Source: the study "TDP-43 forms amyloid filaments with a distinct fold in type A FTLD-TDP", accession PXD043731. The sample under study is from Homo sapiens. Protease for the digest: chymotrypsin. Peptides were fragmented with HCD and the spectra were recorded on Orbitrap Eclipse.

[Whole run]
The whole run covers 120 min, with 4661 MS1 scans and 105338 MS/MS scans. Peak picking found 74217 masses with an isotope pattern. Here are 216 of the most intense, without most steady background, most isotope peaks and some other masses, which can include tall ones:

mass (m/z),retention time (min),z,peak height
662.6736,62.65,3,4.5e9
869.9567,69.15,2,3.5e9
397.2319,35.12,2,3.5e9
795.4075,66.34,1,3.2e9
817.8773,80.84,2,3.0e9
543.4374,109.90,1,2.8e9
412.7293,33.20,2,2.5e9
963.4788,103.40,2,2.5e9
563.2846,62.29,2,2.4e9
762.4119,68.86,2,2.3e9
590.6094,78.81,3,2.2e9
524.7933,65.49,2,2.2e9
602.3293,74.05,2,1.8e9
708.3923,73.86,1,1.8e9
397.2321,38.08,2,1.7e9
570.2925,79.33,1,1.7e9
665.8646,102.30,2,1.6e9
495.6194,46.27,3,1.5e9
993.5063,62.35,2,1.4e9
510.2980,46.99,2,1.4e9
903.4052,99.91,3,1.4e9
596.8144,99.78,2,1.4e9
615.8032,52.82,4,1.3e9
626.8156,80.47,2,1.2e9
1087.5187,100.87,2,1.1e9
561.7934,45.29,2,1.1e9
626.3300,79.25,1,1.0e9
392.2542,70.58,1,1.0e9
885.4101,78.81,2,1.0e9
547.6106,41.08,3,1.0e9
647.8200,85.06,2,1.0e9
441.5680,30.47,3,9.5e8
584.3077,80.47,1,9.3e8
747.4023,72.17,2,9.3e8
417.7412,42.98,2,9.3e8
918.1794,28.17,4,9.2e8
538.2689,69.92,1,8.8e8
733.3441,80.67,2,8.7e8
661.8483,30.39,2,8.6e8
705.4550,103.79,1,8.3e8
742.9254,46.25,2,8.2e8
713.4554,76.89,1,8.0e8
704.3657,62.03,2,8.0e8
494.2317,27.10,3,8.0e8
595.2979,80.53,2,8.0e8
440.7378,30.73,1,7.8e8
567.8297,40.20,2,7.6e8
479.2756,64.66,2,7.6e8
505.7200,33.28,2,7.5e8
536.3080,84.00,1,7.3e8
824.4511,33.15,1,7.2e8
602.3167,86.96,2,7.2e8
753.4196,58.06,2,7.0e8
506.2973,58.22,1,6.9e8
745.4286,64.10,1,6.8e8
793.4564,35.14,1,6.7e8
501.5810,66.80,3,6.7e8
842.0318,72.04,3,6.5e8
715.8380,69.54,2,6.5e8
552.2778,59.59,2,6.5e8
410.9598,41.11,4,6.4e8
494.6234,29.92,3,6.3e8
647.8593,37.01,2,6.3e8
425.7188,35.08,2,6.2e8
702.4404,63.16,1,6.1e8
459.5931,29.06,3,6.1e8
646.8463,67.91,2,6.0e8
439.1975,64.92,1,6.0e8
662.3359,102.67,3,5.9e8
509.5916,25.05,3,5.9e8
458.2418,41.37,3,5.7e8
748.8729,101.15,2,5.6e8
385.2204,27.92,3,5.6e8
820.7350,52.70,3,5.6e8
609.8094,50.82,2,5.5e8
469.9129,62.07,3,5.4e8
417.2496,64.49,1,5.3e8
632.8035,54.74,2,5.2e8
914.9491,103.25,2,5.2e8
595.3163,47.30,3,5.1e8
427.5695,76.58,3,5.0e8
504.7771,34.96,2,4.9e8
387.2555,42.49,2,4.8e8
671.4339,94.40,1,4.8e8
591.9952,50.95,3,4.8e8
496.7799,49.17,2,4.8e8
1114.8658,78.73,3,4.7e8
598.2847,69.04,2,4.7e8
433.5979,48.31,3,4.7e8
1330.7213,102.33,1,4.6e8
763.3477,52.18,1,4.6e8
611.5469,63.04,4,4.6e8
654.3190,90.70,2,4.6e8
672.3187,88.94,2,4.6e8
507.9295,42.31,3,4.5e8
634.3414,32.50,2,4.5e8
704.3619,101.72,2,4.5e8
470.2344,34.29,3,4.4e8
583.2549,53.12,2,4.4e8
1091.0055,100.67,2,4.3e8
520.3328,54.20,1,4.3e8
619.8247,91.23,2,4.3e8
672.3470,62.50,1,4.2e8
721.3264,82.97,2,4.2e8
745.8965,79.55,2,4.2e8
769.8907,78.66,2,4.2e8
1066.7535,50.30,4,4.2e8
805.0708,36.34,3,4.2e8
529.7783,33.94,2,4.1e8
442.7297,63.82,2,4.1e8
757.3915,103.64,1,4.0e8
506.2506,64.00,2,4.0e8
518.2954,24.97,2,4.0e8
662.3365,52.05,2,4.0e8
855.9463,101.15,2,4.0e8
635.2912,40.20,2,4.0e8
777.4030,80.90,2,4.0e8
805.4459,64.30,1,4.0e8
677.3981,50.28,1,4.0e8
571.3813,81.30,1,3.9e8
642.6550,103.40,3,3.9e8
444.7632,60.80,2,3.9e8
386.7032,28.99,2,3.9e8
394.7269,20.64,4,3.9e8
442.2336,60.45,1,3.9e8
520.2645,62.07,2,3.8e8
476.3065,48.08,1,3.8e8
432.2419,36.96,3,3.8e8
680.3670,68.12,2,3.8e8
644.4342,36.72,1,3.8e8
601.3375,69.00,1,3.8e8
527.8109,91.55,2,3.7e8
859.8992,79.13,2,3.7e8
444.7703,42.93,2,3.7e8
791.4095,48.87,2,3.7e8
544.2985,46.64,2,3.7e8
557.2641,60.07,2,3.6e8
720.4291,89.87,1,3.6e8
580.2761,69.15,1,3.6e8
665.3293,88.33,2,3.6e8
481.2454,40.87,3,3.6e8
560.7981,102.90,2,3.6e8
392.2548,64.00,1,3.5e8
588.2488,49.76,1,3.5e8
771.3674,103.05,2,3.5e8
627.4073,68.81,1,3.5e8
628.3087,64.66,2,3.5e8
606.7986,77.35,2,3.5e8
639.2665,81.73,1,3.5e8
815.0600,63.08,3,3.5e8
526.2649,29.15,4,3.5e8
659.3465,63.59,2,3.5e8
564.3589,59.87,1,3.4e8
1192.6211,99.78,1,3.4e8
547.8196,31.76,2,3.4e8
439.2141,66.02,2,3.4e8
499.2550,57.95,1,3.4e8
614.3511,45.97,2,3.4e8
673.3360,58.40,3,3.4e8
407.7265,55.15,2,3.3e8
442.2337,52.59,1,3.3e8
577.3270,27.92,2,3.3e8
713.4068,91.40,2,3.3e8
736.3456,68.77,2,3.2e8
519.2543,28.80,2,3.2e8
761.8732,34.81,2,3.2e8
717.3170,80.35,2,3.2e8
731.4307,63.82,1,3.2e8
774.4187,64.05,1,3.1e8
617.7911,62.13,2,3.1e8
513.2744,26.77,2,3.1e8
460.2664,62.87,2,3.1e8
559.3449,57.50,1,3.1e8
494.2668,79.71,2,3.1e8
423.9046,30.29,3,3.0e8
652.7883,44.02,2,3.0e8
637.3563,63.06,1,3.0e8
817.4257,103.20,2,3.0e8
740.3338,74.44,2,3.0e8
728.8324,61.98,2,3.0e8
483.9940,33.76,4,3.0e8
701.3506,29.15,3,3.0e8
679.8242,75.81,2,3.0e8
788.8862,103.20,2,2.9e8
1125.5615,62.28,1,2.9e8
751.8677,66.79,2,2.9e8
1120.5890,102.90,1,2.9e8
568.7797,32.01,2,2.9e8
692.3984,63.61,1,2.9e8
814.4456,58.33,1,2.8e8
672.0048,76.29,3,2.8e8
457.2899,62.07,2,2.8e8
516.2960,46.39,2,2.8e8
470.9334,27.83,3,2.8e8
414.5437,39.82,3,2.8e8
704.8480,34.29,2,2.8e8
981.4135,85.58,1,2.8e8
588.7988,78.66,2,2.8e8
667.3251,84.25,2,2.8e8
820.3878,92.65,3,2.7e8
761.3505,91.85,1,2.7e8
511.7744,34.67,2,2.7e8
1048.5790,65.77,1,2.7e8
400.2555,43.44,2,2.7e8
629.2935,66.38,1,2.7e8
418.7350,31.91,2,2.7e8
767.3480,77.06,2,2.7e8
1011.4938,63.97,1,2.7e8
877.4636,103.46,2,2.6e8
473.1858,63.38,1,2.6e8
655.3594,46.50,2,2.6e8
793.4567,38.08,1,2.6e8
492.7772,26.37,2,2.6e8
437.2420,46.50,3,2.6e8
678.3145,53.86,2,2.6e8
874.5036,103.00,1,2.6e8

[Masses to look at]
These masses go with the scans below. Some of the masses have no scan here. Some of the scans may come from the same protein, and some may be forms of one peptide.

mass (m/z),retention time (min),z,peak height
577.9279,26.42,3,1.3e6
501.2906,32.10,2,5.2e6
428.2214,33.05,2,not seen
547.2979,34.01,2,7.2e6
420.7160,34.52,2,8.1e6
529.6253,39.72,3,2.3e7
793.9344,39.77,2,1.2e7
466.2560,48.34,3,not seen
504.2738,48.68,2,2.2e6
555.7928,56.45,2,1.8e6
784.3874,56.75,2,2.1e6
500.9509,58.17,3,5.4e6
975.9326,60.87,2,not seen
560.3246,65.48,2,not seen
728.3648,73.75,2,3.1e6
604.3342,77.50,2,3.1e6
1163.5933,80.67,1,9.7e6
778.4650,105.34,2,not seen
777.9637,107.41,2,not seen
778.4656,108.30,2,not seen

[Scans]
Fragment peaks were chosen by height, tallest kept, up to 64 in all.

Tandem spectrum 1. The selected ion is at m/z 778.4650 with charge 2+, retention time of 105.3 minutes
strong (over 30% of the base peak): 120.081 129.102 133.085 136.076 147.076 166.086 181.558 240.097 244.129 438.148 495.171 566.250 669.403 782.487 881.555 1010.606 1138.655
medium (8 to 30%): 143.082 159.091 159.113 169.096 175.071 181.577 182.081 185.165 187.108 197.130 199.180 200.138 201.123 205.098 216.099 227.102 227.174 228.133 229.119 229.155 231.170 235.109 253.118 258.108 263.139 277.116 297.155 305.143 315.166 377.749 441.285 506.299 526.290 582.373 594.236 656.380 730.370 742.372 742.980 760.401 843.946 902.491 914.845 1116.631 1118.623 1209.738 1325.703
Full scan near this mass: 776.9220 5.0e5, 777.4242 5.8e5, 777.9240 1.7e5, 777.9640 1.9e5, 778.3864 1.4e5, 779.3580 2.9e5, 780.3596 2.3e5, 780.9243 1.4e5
Candidate sequences:
  ALGRLASIVEQVSVL at M+1 (almost certain, 99%)
Source protein: Delta-1-pyrroline-5-carboxylate synthase (ALDH18A1, P54886)
Peaks accounted for: 231.170 is y2, 582.373 is b6, 669.403 is b7, 782.487 is b8, 881.555 is b9, 441.285 is b9^2, 1010.606 is b10, 1138.655 is b11, 297.155 is internal QVS-18, 315.166 is internal QVS

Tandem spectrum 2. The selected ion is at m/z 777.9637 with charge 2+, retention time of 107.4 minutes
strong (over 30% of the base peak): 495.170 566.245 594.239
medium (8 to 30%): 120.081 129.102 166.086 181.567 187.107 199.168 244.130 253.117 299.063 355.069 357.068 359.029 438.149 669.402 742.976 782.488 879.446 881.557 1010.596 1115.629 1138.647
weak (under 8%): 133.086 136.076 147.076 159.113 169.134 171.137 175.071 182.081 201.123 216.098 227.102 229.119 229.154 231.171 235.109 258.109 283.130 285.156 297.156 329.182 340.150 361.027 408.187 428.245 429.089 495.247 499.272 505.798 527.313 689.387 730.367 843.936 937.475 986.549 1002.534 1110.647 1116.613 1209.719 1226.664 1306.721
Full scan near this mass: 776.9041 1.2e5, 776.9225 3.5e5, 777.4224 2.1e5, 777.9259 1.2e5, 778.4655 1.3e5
Candidate sequences:
  ALGRLASIVEQVSVL (highly likely, 90%)
Source protein: Delta-1-pyrroline-5-carboxylate synthase (ALDH18A1, P54886)
Peaks accounted for: 231.171 is y2, 669.402 is b7, 782.488 is b8, 881.557 is b9, 1010.596 is b10, 505.798 is b10^2, 1138.647 is b11, 527.313 is y5-18

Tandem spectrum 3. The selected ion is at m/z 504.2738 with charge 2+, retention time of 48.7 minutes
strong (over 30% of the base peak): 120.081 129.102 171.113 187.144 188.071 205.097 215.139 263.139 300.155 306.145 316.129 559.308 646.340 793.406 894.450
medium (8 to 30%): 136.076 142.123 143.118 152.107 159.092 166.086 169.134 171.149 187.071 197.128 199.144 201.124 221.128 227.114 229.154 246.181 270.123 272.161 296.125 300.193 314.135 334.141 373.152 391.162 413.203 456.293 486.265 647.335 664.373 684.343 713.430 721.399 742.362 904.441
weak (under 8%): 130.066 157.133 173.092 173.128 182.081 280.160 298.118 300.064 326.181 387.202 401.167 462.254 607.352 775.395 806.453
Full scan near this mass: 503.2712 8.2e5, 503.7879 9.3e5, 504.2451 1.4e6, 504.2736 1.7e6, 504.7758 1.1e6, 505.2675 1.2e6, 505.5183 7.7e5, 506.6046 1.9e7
Candidate sequences:
  LTFSPSEVK (almost certain, 99%)
Source protein: Delta-1-pyrroline-5-carboxylate synthase (ALDH18A1, P54886)
Peaks accounted for: 246.181 is y2, 462.254 is y4, 559.308 is y5, 280.160 is y5^2, 646.340 is y6, 793.406 is y7, 894.450 is y8, 215.139 is b2, 129.102 is y1-18, 229.154 is y2-17, 775.395 is y7-18, 197.128 is b2-18, 187.144 is a2, 296.125 is internal PSE-18, 314.135 is internal PSE, 401.167 is internal SPSE, 413.203 is internal PSEV, 120.081 is imm F

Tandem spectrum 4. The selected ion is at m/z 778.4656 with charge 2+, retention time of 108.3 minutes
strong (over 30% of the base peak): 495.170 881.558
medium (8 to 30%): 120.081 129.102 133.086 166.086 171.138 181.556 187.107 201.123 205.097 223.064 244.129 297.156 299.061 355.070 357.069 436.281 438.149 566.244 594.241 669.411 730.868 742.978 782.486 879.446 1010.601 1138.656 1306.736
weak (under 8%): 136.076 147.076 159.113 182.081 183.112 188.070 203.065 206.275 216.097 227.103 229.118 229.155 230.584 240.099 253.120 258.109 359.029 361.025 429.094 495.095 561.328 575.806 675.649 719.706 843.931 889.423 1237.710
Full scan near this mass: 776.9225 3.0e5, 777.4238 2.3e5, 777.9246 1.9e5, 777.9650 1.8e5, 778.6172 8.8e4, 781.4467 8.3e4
Candidate sequences:
  ALGRLASIVEQVSVL at M+1 (highly likely, 90%)
Source protein: Delta-1-pyrroline-5-carboxylate synthase (ALDH18A1, P54886)
Peaks accounted for: 669.411 is b7, 782.486 is b8, 881.558 is b9, 1010.601 is b10, 1138.656 is b11, 1237.710 is b12, 561.328 is b11-17^2, 1306.736 is b13-18

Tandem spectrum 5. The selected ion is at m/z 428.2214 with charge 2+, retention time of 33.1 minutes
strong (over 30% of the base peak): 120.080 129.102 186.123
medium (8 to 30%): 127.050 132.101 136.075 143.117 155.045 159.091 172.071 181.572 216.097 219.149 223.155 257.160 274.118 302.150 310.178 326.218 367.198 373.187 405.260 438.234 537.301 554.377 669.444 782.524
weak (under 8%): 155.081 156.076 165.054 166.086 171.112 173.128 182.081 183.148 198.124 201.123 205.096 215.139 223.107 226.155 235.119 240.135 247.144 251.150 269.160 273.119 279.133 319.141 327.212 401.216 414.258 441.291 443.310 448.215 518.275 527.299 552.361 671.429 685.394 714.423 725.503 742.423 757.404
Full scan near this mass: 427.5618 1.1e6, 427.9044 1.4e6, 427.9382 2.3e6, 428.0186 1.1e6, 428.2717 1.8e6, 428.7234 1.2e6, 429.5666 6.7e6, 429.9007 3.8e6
Candidate sequences:
  GNFVAGKY (highly likely, 95%)
Source protein: Zinc finger protein 512 (ZNF512, Q96ME7)
Peaks accounted for: 182.081 is y1, 310.178 is y2, 367.198 is y3, 438.234 is y4, 537.301 is y5, 269.160 is y5^2, 172.071 is b2, 319.141 is b3, 155.045 is b2-17, 257.160 is internal AGK, 120.080 is imm F, 136.075 is imm Y

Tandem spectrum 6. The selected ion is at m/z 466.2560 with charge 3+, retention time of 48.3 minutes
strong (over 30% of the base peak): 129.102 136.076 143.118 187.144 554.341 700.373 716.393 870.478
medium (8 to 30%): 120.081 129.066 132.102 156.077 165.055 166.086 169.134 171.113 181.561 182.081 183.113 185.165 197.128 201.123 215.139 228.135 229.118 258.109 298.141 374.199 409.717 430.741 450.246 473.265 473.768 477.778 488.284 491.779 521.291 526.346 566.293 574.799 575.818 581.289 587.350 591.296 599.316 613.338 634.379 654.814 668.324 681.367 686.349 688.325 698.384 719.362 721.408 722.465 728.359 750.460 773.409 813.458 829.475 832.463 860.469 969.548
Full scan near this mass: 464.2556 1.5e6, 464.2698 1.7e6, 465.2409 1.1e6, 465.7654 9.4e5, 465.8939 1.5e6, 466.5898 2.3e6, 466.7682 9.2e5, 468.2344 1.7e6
Candidate sequences:
  GLGAEVGISTSRIH (almost certain, 99%)
Source protein: Delta-1-pyrroline-5-carboxylate synthase (ALDH18A1, P54886)
Peaks accounted for: 156.077 is y1, 613.338 is y5, 700.373 is y6, 813.458 is y7, 870.478 is y8, 969.548 is y9, 171.113 is b2, 228.135 is b3, 566.293 is b7-18, 143.118 is a2, 258.109 is internal GAE

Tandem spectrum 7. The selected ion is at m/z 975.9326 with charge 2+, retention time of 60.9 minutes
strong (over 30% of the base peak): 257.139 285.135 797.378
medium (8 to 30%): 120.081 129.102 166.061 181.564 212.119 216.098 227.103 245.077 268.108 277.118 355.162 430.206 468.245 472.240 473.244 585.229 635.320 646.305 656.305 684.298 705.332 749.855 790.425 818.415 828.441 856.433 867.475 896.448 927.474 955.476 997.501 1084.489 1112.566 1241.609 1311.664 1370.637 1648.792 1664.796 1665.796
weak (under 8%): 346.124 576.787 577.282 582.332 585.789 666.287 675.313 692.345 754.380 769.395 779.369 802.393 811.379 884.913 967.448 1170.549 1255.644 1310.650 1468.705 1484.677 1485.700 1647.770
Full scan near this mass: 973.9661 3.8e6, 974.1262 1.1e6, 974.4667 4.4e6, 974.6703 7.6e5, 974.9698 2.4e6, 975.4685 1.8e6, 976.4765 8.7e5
Candidate sequences:
  GSSHTDVIVTEDENTAEF (highly likely, 90%)
Source protein: Delta-1-pyrroline-5-carboxylate synthase (ALDH18A1, P54886)
Peaks accounted for: 585.229 is b6, 684.298 is b7, 797.378 is b8, 896.448 is b9, 997.501 is b10, 1484.677 is b14, 277.118 is y2-18, 666.287 is b7-18, 779.369 is b8-18, 656.305 is a7, 120.081 is imm F

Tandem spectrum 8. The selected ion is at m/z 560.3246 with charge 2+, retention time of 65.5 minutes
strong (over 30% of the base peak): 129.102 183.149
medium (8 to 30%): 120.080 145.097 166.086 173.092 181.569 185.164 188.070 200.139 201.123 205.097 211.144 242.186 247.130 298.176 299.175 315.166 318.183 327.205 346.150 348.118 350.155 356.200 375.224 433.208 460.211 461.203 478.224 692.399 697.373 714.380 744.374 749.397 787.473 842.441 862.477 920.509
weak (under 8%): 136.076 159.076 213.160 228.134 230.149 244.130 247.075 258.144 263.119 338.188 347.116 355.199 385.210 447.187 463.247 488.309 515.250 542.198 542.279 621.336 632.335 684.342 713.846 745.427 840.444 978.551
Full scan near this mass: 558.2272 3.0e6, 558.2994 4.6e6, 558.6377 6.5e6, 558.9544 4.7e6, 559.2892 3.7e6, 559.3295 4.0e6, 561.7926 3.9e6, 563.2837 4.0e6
Candidate sequences:
  AKDIGFIKLD (almost certain, 99%)
Source protein: Small ribosomal subunit protein uS14 (RPS29, P62273)
Peaks accounted for: 247.130 is y2, 375.224 is y3, 488.309 is y4, 692.399 is y6, 920.509 is y8, 200.139 is b2, 315.166 is b3, 632.335 is b6, 745.427 is b7, 338.188 is y6-17^2, 787.473 is y7-18, 120.080 is imm F

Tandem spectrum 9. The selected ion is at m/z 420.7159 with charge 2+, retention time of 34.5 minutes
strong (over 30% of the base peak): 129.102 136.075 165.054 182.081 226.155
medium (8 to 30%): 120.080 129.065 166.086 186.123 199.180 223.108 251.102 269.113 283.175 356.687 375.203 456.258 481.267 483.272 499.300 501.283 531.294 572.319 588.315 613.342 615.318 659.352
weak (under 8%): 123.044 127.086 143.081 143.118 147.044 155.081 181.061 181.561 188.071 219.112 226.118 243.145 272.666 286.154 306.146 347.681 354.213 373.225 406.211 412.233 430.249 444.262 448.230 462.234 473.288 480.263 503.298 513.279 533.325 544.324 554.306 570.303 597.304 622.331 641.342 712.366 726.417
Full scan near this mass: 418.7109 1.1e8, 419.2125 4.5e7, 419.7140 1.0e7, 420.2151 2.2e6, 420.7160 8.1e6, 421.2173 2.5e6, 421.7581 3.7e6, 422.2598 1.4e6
Candidate sequences:
  AGPKFASY (almost certain, 99%)
Source protein: Delta-1-pyrroline-5-carboxylate synthase (ALDH18A1, P54886)
Peaks accounted for: 182.081 is y1, 269.113 is y2, 615.318 is y5, 712.366 is y6, 356.687 is y6^2, 129.065 is b2, 226.118 is b3, 354.213 is b4, 501.283 is b5, 572.319 is b6, 659.352 is b7, 251.102 is y2-18, 597.304 is y5-18, 347.681 is y6-18^2, 483.272 is b5-18, 554.306 is b6-18, 641.342 is b7-18, 473.288 is a5, 544.324 is a6, 127.086 is internal GP-28, 155.081 is internal GP, 219.112 is internal FA, 226.155 is internal PK, 283.175 is internal GPK, 306.146 is internal FAS, 373.225 is internal PKF, 444.262 is internal PKFA, 531.294 is internal PKFAS, 120.080 is imm F, 136.075 is imm Y

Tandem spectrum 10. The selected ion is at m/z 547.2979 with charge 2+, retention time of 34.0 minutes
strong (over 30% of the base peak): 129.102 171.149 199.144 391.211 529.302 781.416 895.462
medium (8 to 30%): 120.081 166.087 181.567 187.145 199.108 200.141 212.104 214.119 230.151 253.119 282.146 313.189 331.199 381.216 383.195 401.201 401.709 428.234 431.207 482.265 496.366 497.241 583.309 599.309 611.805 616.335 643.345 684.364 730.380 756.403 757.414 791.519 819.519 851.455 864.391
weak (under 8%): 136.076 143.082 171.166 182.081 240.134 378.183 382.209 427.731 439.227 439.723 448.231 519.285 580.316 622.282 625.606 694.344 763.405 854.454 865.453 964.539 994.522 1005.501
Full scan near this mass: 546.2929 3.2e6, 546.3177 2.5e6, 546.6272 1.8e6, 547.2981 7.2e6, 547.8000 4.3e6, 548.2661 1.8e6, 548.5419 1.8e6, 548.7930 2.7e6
Candidate sequences:
  VVNPTTTKSF (almost certain, 99%)
Source protein: Zinc finger protein 512 (ZNF512, Q96ME7)
Peaks accounted for: 166.087 is y1, 253.119 is y2, 381.216 is y3, 482.265 is y4, 583.309 is y5, 684.364 is y6, 781.416 is y7, 391.211 is y7^2, 895.462 is y8, 448.231 is y8^2, 994.522 is y9, 199.144 is b2, 313.189 is b3, 763.405 is y7-18, 382.209 is y7-18^2, 439.227 is y8-18^2, 439.723 is y8-17^2, 171.149 is a2, 199.108 is internal PT, 212.104 is internal NP, 214.119 is internal VN, 230.151 is internal TK, 331.199 is internal TTK, 529.302 is internal PTTTK, 616.335 is internal PTTTKS, 120.081 is imm F

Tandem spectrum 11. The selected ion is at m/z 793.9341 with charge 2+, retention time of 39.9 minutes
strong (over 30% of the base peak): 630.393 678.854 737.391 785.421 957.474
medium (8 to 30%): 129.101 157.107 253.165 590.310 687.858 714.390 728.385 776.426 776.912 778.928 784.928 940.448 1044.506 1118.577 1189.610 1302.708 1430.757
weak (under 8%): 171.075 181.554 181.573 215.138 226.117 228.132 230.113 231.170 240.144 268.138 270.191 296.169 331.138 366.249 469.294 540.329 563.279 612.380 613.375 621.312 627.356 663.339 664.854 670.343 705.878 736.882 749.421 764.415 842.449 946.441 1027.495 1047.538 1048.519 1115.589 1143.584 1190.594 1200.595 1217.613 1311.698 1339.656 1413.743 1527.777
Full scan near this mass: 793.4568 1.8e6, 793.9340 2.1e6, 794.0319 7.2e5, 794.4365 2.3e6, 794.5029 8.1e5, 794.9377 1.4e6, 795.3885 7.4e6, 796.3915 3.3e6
Candidate sequences:
  RQIAASSQDSVGRVL (almost certain, 99%)
Source protein: Delta-1-pyrroline-5-carboxylate synthase (ALDH18A1, P54886)
Peaks accounted for: 231.170 is y2, 630.393 is y6, 1047.538 is y10, 1118.577 is y11, 1189.610 is y12, 1302.708 is y13, 1430.757 is y14, 469.294 is b4, 540.329 is b5, 627.356 is b6, 714.390 is b7, 842.449 is b8, 957.474 is b9, 1044.506 is b10, 1143.584 is b11, 1200.595 is b12, 678.854 is b13^2, 728.385 is b14^2, 612.380 is y6-18, 1413.743 is y14-17, 268.138 is b2-17, 940.448 is b9-17, 563.279 is b11-18^2, 1339.656 is b13-17, 670.343 is b13-17^2, 784.928 is parent-18^2, 785.421 is parent-17^2, 230.113 is internal AAS

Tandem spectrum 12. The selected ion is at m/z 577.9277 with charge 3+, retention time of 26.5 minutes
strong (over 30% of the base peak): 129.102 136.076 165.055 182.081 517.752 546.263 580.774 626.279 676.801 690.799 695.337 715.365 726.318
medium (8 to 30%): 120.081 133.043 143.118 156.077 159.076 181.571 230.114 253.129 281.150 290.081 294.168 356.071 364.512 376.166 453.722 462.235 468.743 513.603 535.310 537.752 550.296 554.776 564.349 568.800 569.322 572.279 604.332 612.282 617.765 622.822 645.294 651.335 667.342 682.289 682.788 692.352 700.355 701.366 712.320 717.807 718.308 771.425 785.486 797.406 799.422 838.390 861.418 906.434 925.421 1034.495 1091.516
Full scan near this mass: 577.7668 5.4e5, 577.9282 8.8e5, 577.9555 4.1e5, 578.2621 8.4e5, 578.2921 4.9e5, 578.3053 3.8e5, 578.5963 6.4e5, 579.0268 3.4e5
Candidate sequences:
  HRIQC(+57.02)PNQGC(+57.02)EAVY (almost certain, 99%)
Source protein: Zinc finger protein 512 (ZNF512, Q96ME7)
Peaks accounted for: 182.081 is y1, 281.150 is y2, 294.168 is b2, 535.310 is b4, 695.337 is b5, 906.434 is b7, 453.722 is b7^2, 1034.495 is b8, 517.752 is b8^2, 1091.516 is b9, 546.263 is b9^2, 626.279 is b10^2, 690.799 is b11^2, 726.318 is b12^2, 537.752 is b9-17^2, 617.765 is b10-17^2, 682.289 is b11-17^2, 717.807 is b12-17^2, 667.342 is a5, 290.081 is internal C(+57.02)E, 133.043 is imm C(cam), 136.076 is imm Y, 682.788 is b11-17^2 13C, 718.308 is b12-17^2 13C

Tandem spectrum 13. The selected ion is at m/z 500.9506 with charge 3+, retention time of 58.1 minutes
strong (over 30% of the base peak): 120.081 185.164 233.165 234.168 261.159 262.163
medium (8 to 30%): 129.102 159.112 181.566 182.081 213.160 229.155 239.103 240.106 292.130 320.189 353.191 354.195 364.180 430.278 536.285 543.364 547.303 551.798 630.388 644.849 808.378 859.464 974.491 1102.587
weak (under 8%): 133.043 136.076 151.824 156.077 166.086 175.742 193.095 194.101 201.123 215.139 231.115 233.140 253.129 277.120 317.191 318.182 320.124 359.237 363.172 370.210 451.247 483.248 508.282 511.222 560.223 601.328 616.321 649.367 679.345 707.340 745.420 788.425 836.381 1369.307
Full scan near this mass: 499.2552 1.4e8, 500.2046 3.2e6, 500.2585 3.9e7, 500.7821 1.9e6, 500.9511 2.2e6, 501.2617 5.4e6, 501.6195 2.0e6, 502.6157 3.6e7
Candidate sequences:
  VISVKDNDSLAARL (almost certain, 99%)
Source protein: Delta-1-pyrroline-5-carboxylate synthase (ALDH18A1, P54886)
Peaks accounted for: 359.237 is y3, 430.278 is y4, 543.364 is y5, 630.388 is y6, 745.420 is y7, 859.464 is y8, 974.491 is y9, 1102.587 is y10, 551.798 is y10^2, 601.328 is y11^2, 644.849 is y12^2, 213.160 is b2, 536.285 is b10^2, 370.210 is b7-17^2, 185.164 is a2

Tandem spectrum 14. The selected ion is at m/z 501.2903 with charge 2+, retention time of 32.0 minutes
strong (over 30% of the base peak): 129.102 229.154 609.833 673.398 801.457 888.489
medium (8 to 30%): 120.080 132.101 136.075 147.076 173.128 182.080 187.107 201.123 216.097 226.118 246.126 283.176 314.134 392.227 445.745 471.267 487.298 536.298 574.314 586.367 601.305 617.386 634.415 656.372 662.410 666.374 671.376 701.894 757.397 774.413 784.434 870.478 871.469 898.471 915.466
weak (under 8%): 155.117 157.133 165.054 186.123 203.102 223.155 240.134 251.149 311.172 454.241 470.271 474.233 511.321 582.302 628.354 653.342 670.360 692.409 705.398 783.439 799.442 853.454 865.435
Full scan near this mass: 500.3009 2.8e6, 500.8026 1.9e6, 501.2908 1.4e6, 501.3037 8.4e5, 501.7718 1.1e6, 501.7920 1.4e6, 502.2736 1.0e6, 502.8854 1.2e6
Candidate sequences:
  LSQSVRQAL (almost certain, 99%)
Source protein: Delta-1-pyrroline-5-carboxylate synthase (ALDH18A1, P54886)
Peaks accounted for: 132.101 is y1, 487.298 is y4, 586.367 is y5, 673.398 is y6, 801.457 is y7, 888.489 is y8, 201.123 is b2, 671.376 is b6, 799.442 is b7, 870.478 is b8, 470.271 is y4-17, 656.372 is y6-17, 783.439 is y7-18, 784.434 is y7-17, 392.227 is y7-18^2, 871.469 is y8-17, 311.172 is b3-18, 853.454 is b8-17, 173.128 is a2, 187.107 is internal SV, 216.097 is internal SQ, 471.267 is internal QSVR

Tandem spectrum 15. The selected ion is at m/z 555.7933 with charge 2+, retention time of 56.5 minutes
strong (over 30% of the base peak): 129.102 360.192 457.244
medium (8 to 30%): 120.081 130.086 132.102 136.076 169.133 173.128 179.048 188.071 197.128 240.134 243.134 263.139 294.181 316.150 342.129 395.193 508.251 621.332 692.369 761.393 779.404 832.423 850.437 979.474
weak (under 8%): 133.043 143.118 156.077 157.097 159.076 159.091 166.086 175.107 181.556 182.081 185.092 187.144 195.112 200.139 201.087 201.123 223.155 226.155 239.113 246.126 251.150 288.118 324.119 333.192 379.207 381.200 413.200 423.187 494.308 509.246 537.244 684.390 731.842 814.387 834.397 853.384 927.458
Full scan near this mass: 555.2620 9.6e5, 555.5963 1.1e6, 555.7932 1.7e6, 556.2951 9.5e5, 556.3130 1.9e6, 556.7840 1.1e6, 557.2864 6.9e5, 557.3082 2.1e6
Candidate sequences:
  HLQELASAEL (almost certain, 99%)
Source protein: Zinc finger protein 512 (ZNF512, Q96ME7)
Peaks accounted for: 132.102 is y1, 251.150 is b2, 379.207 is b3, 508.251 is b4, 621.332 is b5, 692.369 is b6, 779.404 is b7, 850.437 is b8, 979.474 is b9, 243.134 is y2-18, 761.393 is b7-18, 381.200 is b7-18^2, 832.423 is b8-18, 223.155 is a2, 288.118 is internal SAE

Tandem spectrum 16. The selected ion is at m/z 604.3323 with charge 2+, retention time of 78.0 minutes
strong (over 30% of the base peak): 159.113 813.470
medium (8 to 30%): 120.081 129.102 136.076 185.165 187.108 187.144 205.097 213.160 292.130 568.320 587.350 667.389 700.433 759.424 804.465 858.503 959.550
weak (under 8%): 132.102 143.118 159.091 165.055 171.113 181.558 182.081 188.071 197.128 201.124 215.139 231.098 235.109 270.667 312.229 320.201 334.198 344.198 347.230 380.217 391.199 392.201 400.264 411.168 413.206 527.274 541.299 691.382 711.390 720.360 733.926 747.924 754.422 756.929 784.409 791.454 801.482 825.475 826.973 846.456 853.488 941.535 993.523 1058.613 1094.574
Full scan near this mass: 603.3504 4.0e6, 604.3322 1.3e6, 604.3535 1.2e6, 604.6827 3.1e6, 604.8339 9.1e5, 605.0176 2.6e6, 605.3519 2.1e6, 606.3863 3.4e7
Against scan 3, this peptide measures about 200.12 Da heavier. Shared peaks include scan 3's b2. Moved by the same mass, divided by the ion's charge: that scan's y5 to 759.424 (y7 here), y5^2 to 380.217 (y7^2 here), y6 to 846.456 (y8 here), y7 to 993.523 (y9 here), y8 to 1094.574 (y10 here).
Candidate sequences:
  LTFSPSEVKSL (highly likely, 90%)
Source protein: Delta-1-pyrroline-5-carboxylate synthase (ALDH18A1, P54886)
Peaks accounted for: 132.102 is y1, 347.230 is y3, 759.424 is y7, 380.217 is y7^2, 846.456 is y8, 993.523 is y9, 1094.574 is y10, 215.139 is b2, 201.124 is y2-18, 197.128 is b2-18, 344.198 is b3-18, 187.144 is a2, 120.081 is imm F
Likely also present: SVPGRGTVVTGTLERGIL [z=3] - 187.108 is b2, 587.350 is y5, 700.433 is y6, 754.422 is b8, 801.482 is y7, 853.488 is b9, 858.503 is y8, 959.550 is y9

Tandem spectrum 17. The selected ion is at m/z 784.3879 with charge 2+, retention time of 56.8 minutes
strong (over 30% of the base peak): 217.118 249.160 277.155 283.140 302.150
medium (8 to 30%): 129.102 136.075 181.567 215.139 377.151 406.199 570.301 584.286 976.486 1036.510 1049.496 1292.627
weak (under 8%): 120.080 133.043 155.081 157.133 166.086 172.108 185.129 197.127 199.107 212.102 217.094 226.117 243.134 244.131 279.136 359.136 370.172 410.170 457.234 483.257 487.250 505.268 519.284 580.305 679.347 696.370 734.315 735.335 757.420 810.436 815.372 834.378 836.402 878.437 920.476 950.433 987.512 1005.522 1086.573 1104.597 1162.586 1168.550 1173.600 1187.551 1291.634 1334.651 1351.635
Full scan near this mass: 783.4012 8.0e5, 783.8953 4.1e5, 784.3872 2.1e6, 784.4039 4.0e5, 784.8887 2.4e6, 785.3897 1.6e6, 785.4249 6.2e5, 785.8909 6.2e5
Candidate sequences:
  YLEIVDKGSVSC(+57.02)PT (almost certain, 99%)
Source protein: Zinc finger protein 512 (ZNF512, Q96ME7)
Peaks accounted for: 217.118 is y2, 377.151 is y3, 950.433 is y9, 1049.496 is y10, 1162.586 is y11, 1291.634 is y12, 277.155 is b2, 406.199 is b3, 519.284 is b4, 1005.522 is b9, 1104.597 is b10, 199.107 is y2-18, 359.136 is y3-18, 987.512 is b9-18, 1086.573 is b10-18, 1173.600 is b11-18, 1334.651 is b12-17, 249.160 is a2, 215.139 is internal LE-28, 243.134 is internal LE, 244.131 is internal DK, 457.234 is internal EIVD, 133.043 is imm C(cam), 136.075 is imm Y, 1292.627 is y12 13C

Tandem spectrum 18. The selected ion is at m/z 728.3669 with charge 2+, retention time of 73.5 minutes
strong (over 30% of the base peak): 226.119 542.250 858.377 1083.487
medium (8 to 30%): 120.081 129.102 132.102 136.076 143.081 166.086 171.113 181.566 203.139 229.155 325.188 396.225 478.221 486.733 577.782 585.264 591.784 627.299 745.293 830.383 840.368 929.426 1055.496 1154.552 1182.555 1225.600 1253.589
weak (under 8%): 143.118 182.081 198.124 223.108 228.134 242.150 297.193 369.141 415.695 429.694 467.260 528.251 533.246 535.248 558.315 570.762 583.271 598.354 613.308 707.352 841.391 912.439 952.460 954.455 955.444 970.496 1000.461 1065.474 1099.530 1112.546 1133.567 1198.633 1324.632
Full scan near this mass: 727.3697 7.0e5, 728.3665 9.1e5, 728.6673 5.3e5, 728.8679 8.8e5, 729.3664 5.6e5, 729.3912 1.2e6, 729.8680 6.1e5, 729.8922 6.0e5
Candidate sequences:
  ESRPDC(+57.02)LPQVAAL (almost certain, 99%)
Source protein: Delta-1-pyrroline-5-carboxylate synthase (ALDH18A1, P54886)
Peaks accounted for: 132.102 is y1, 203.139 is y2, 598.354 is y6, 585.264 is b5, 745.293 is b6, 858.377 is b7, 429.694 is b7^2, 955.444 is b8, 478.221 is b8^2, 1083.487 is b9, 542.250 is b9^2, 1182.555 is b10, 591.784 is b10^2, 1253.589 is b11, 627.299 is b11^2, 1324.632 is b12, 840.368 is b7-18, 1065.474 is b9-18, 533.246 is b9-18^2, 583.271 is b10-17^2, 830.383 is a7, 1055.496 is a9, 1225.600 is a11, 143.081 is internal AA, 143.118 is internal VA-28, 171.113 is internal VA, 198.124 is internal PQ-28, 226.119 is internal PQ, 228.134 is internal QV, 242.150 is internal VAA, 325.188 is internal PQV, 396.225 is internal PQVA, 467.260 is internal PQVAA

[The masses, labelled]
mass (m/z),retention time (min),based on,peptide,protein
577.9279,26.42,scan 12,HRIQC(+57.02)PNQGC(+57.02)EAVY,ZNF512
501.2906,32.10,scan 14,LSQSVRQAL,ALDH18A1
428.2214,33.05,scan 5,GNFVAGKY,ZNF512
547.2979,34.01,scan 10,VVNPTTTKSF,ZNF512
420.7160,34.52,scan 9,AGPKFASY,ALDH18A1
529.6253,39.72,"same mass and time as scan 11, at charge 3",RQIAASSQDSVGRVL,ALDH18A1
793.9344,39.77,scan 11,RQIAASSQDSVGRVL,ALDH18A1
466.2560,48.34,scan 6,GLGAEVGISTSRIH,ALDH18A1
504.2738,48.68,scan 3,LTFSPSEVK,ALDH18A1
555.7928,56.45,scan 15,HLQELASAEL,ZNF512
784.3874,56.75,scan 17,YLEIVDKGSVSC(+57.02)PT,ZNF512
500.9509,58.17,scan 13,VISVKDNDSLAARL,ALDH18A1
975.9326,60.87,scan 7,GSSHTDVIVTEDENTAEF,ALDH18A1
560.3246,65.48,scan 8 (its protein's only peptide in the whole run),AKDIGFIKLD,RPS29 (rests on one peptide)
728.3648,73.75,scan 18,ESRPDC(+57.02)LPQVAAL,ALDH18A1
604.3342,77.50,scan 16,LTFSPSEVKSL,ALDH18A1
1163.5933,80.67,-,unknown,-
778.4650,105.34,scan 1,ALGRLASIVEQVSVL at M+1,ALDH18A1
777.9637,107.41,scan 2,ALGRLASIVEQVSVL,ALDH18A1
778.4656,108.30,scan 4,ALGRLASIVEQVSVL at M+1,ALDH18A1

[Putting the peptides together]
- Scans 1, 2, 3, 4, 6, 7, 9, 11, 13, 14, 16 and 18: 10 peptides of Delta-1-pyrroline-5-carboxylate synthase (ALDH18A1, P54886). These scans cover residues 91-105, 133-141, 240-253, 441-455, 481-493, 646-664, 692-709 and 734-747 of its 795 residues.
- Scans 5, 10, 12, 15 and 17: 5 peptides of Zinc finger protein 512 (ZNF512, Q96ME7). These scans cover residues 160-173, 349-358, 404-417, 433-440 and 469-478 of its 567 residues.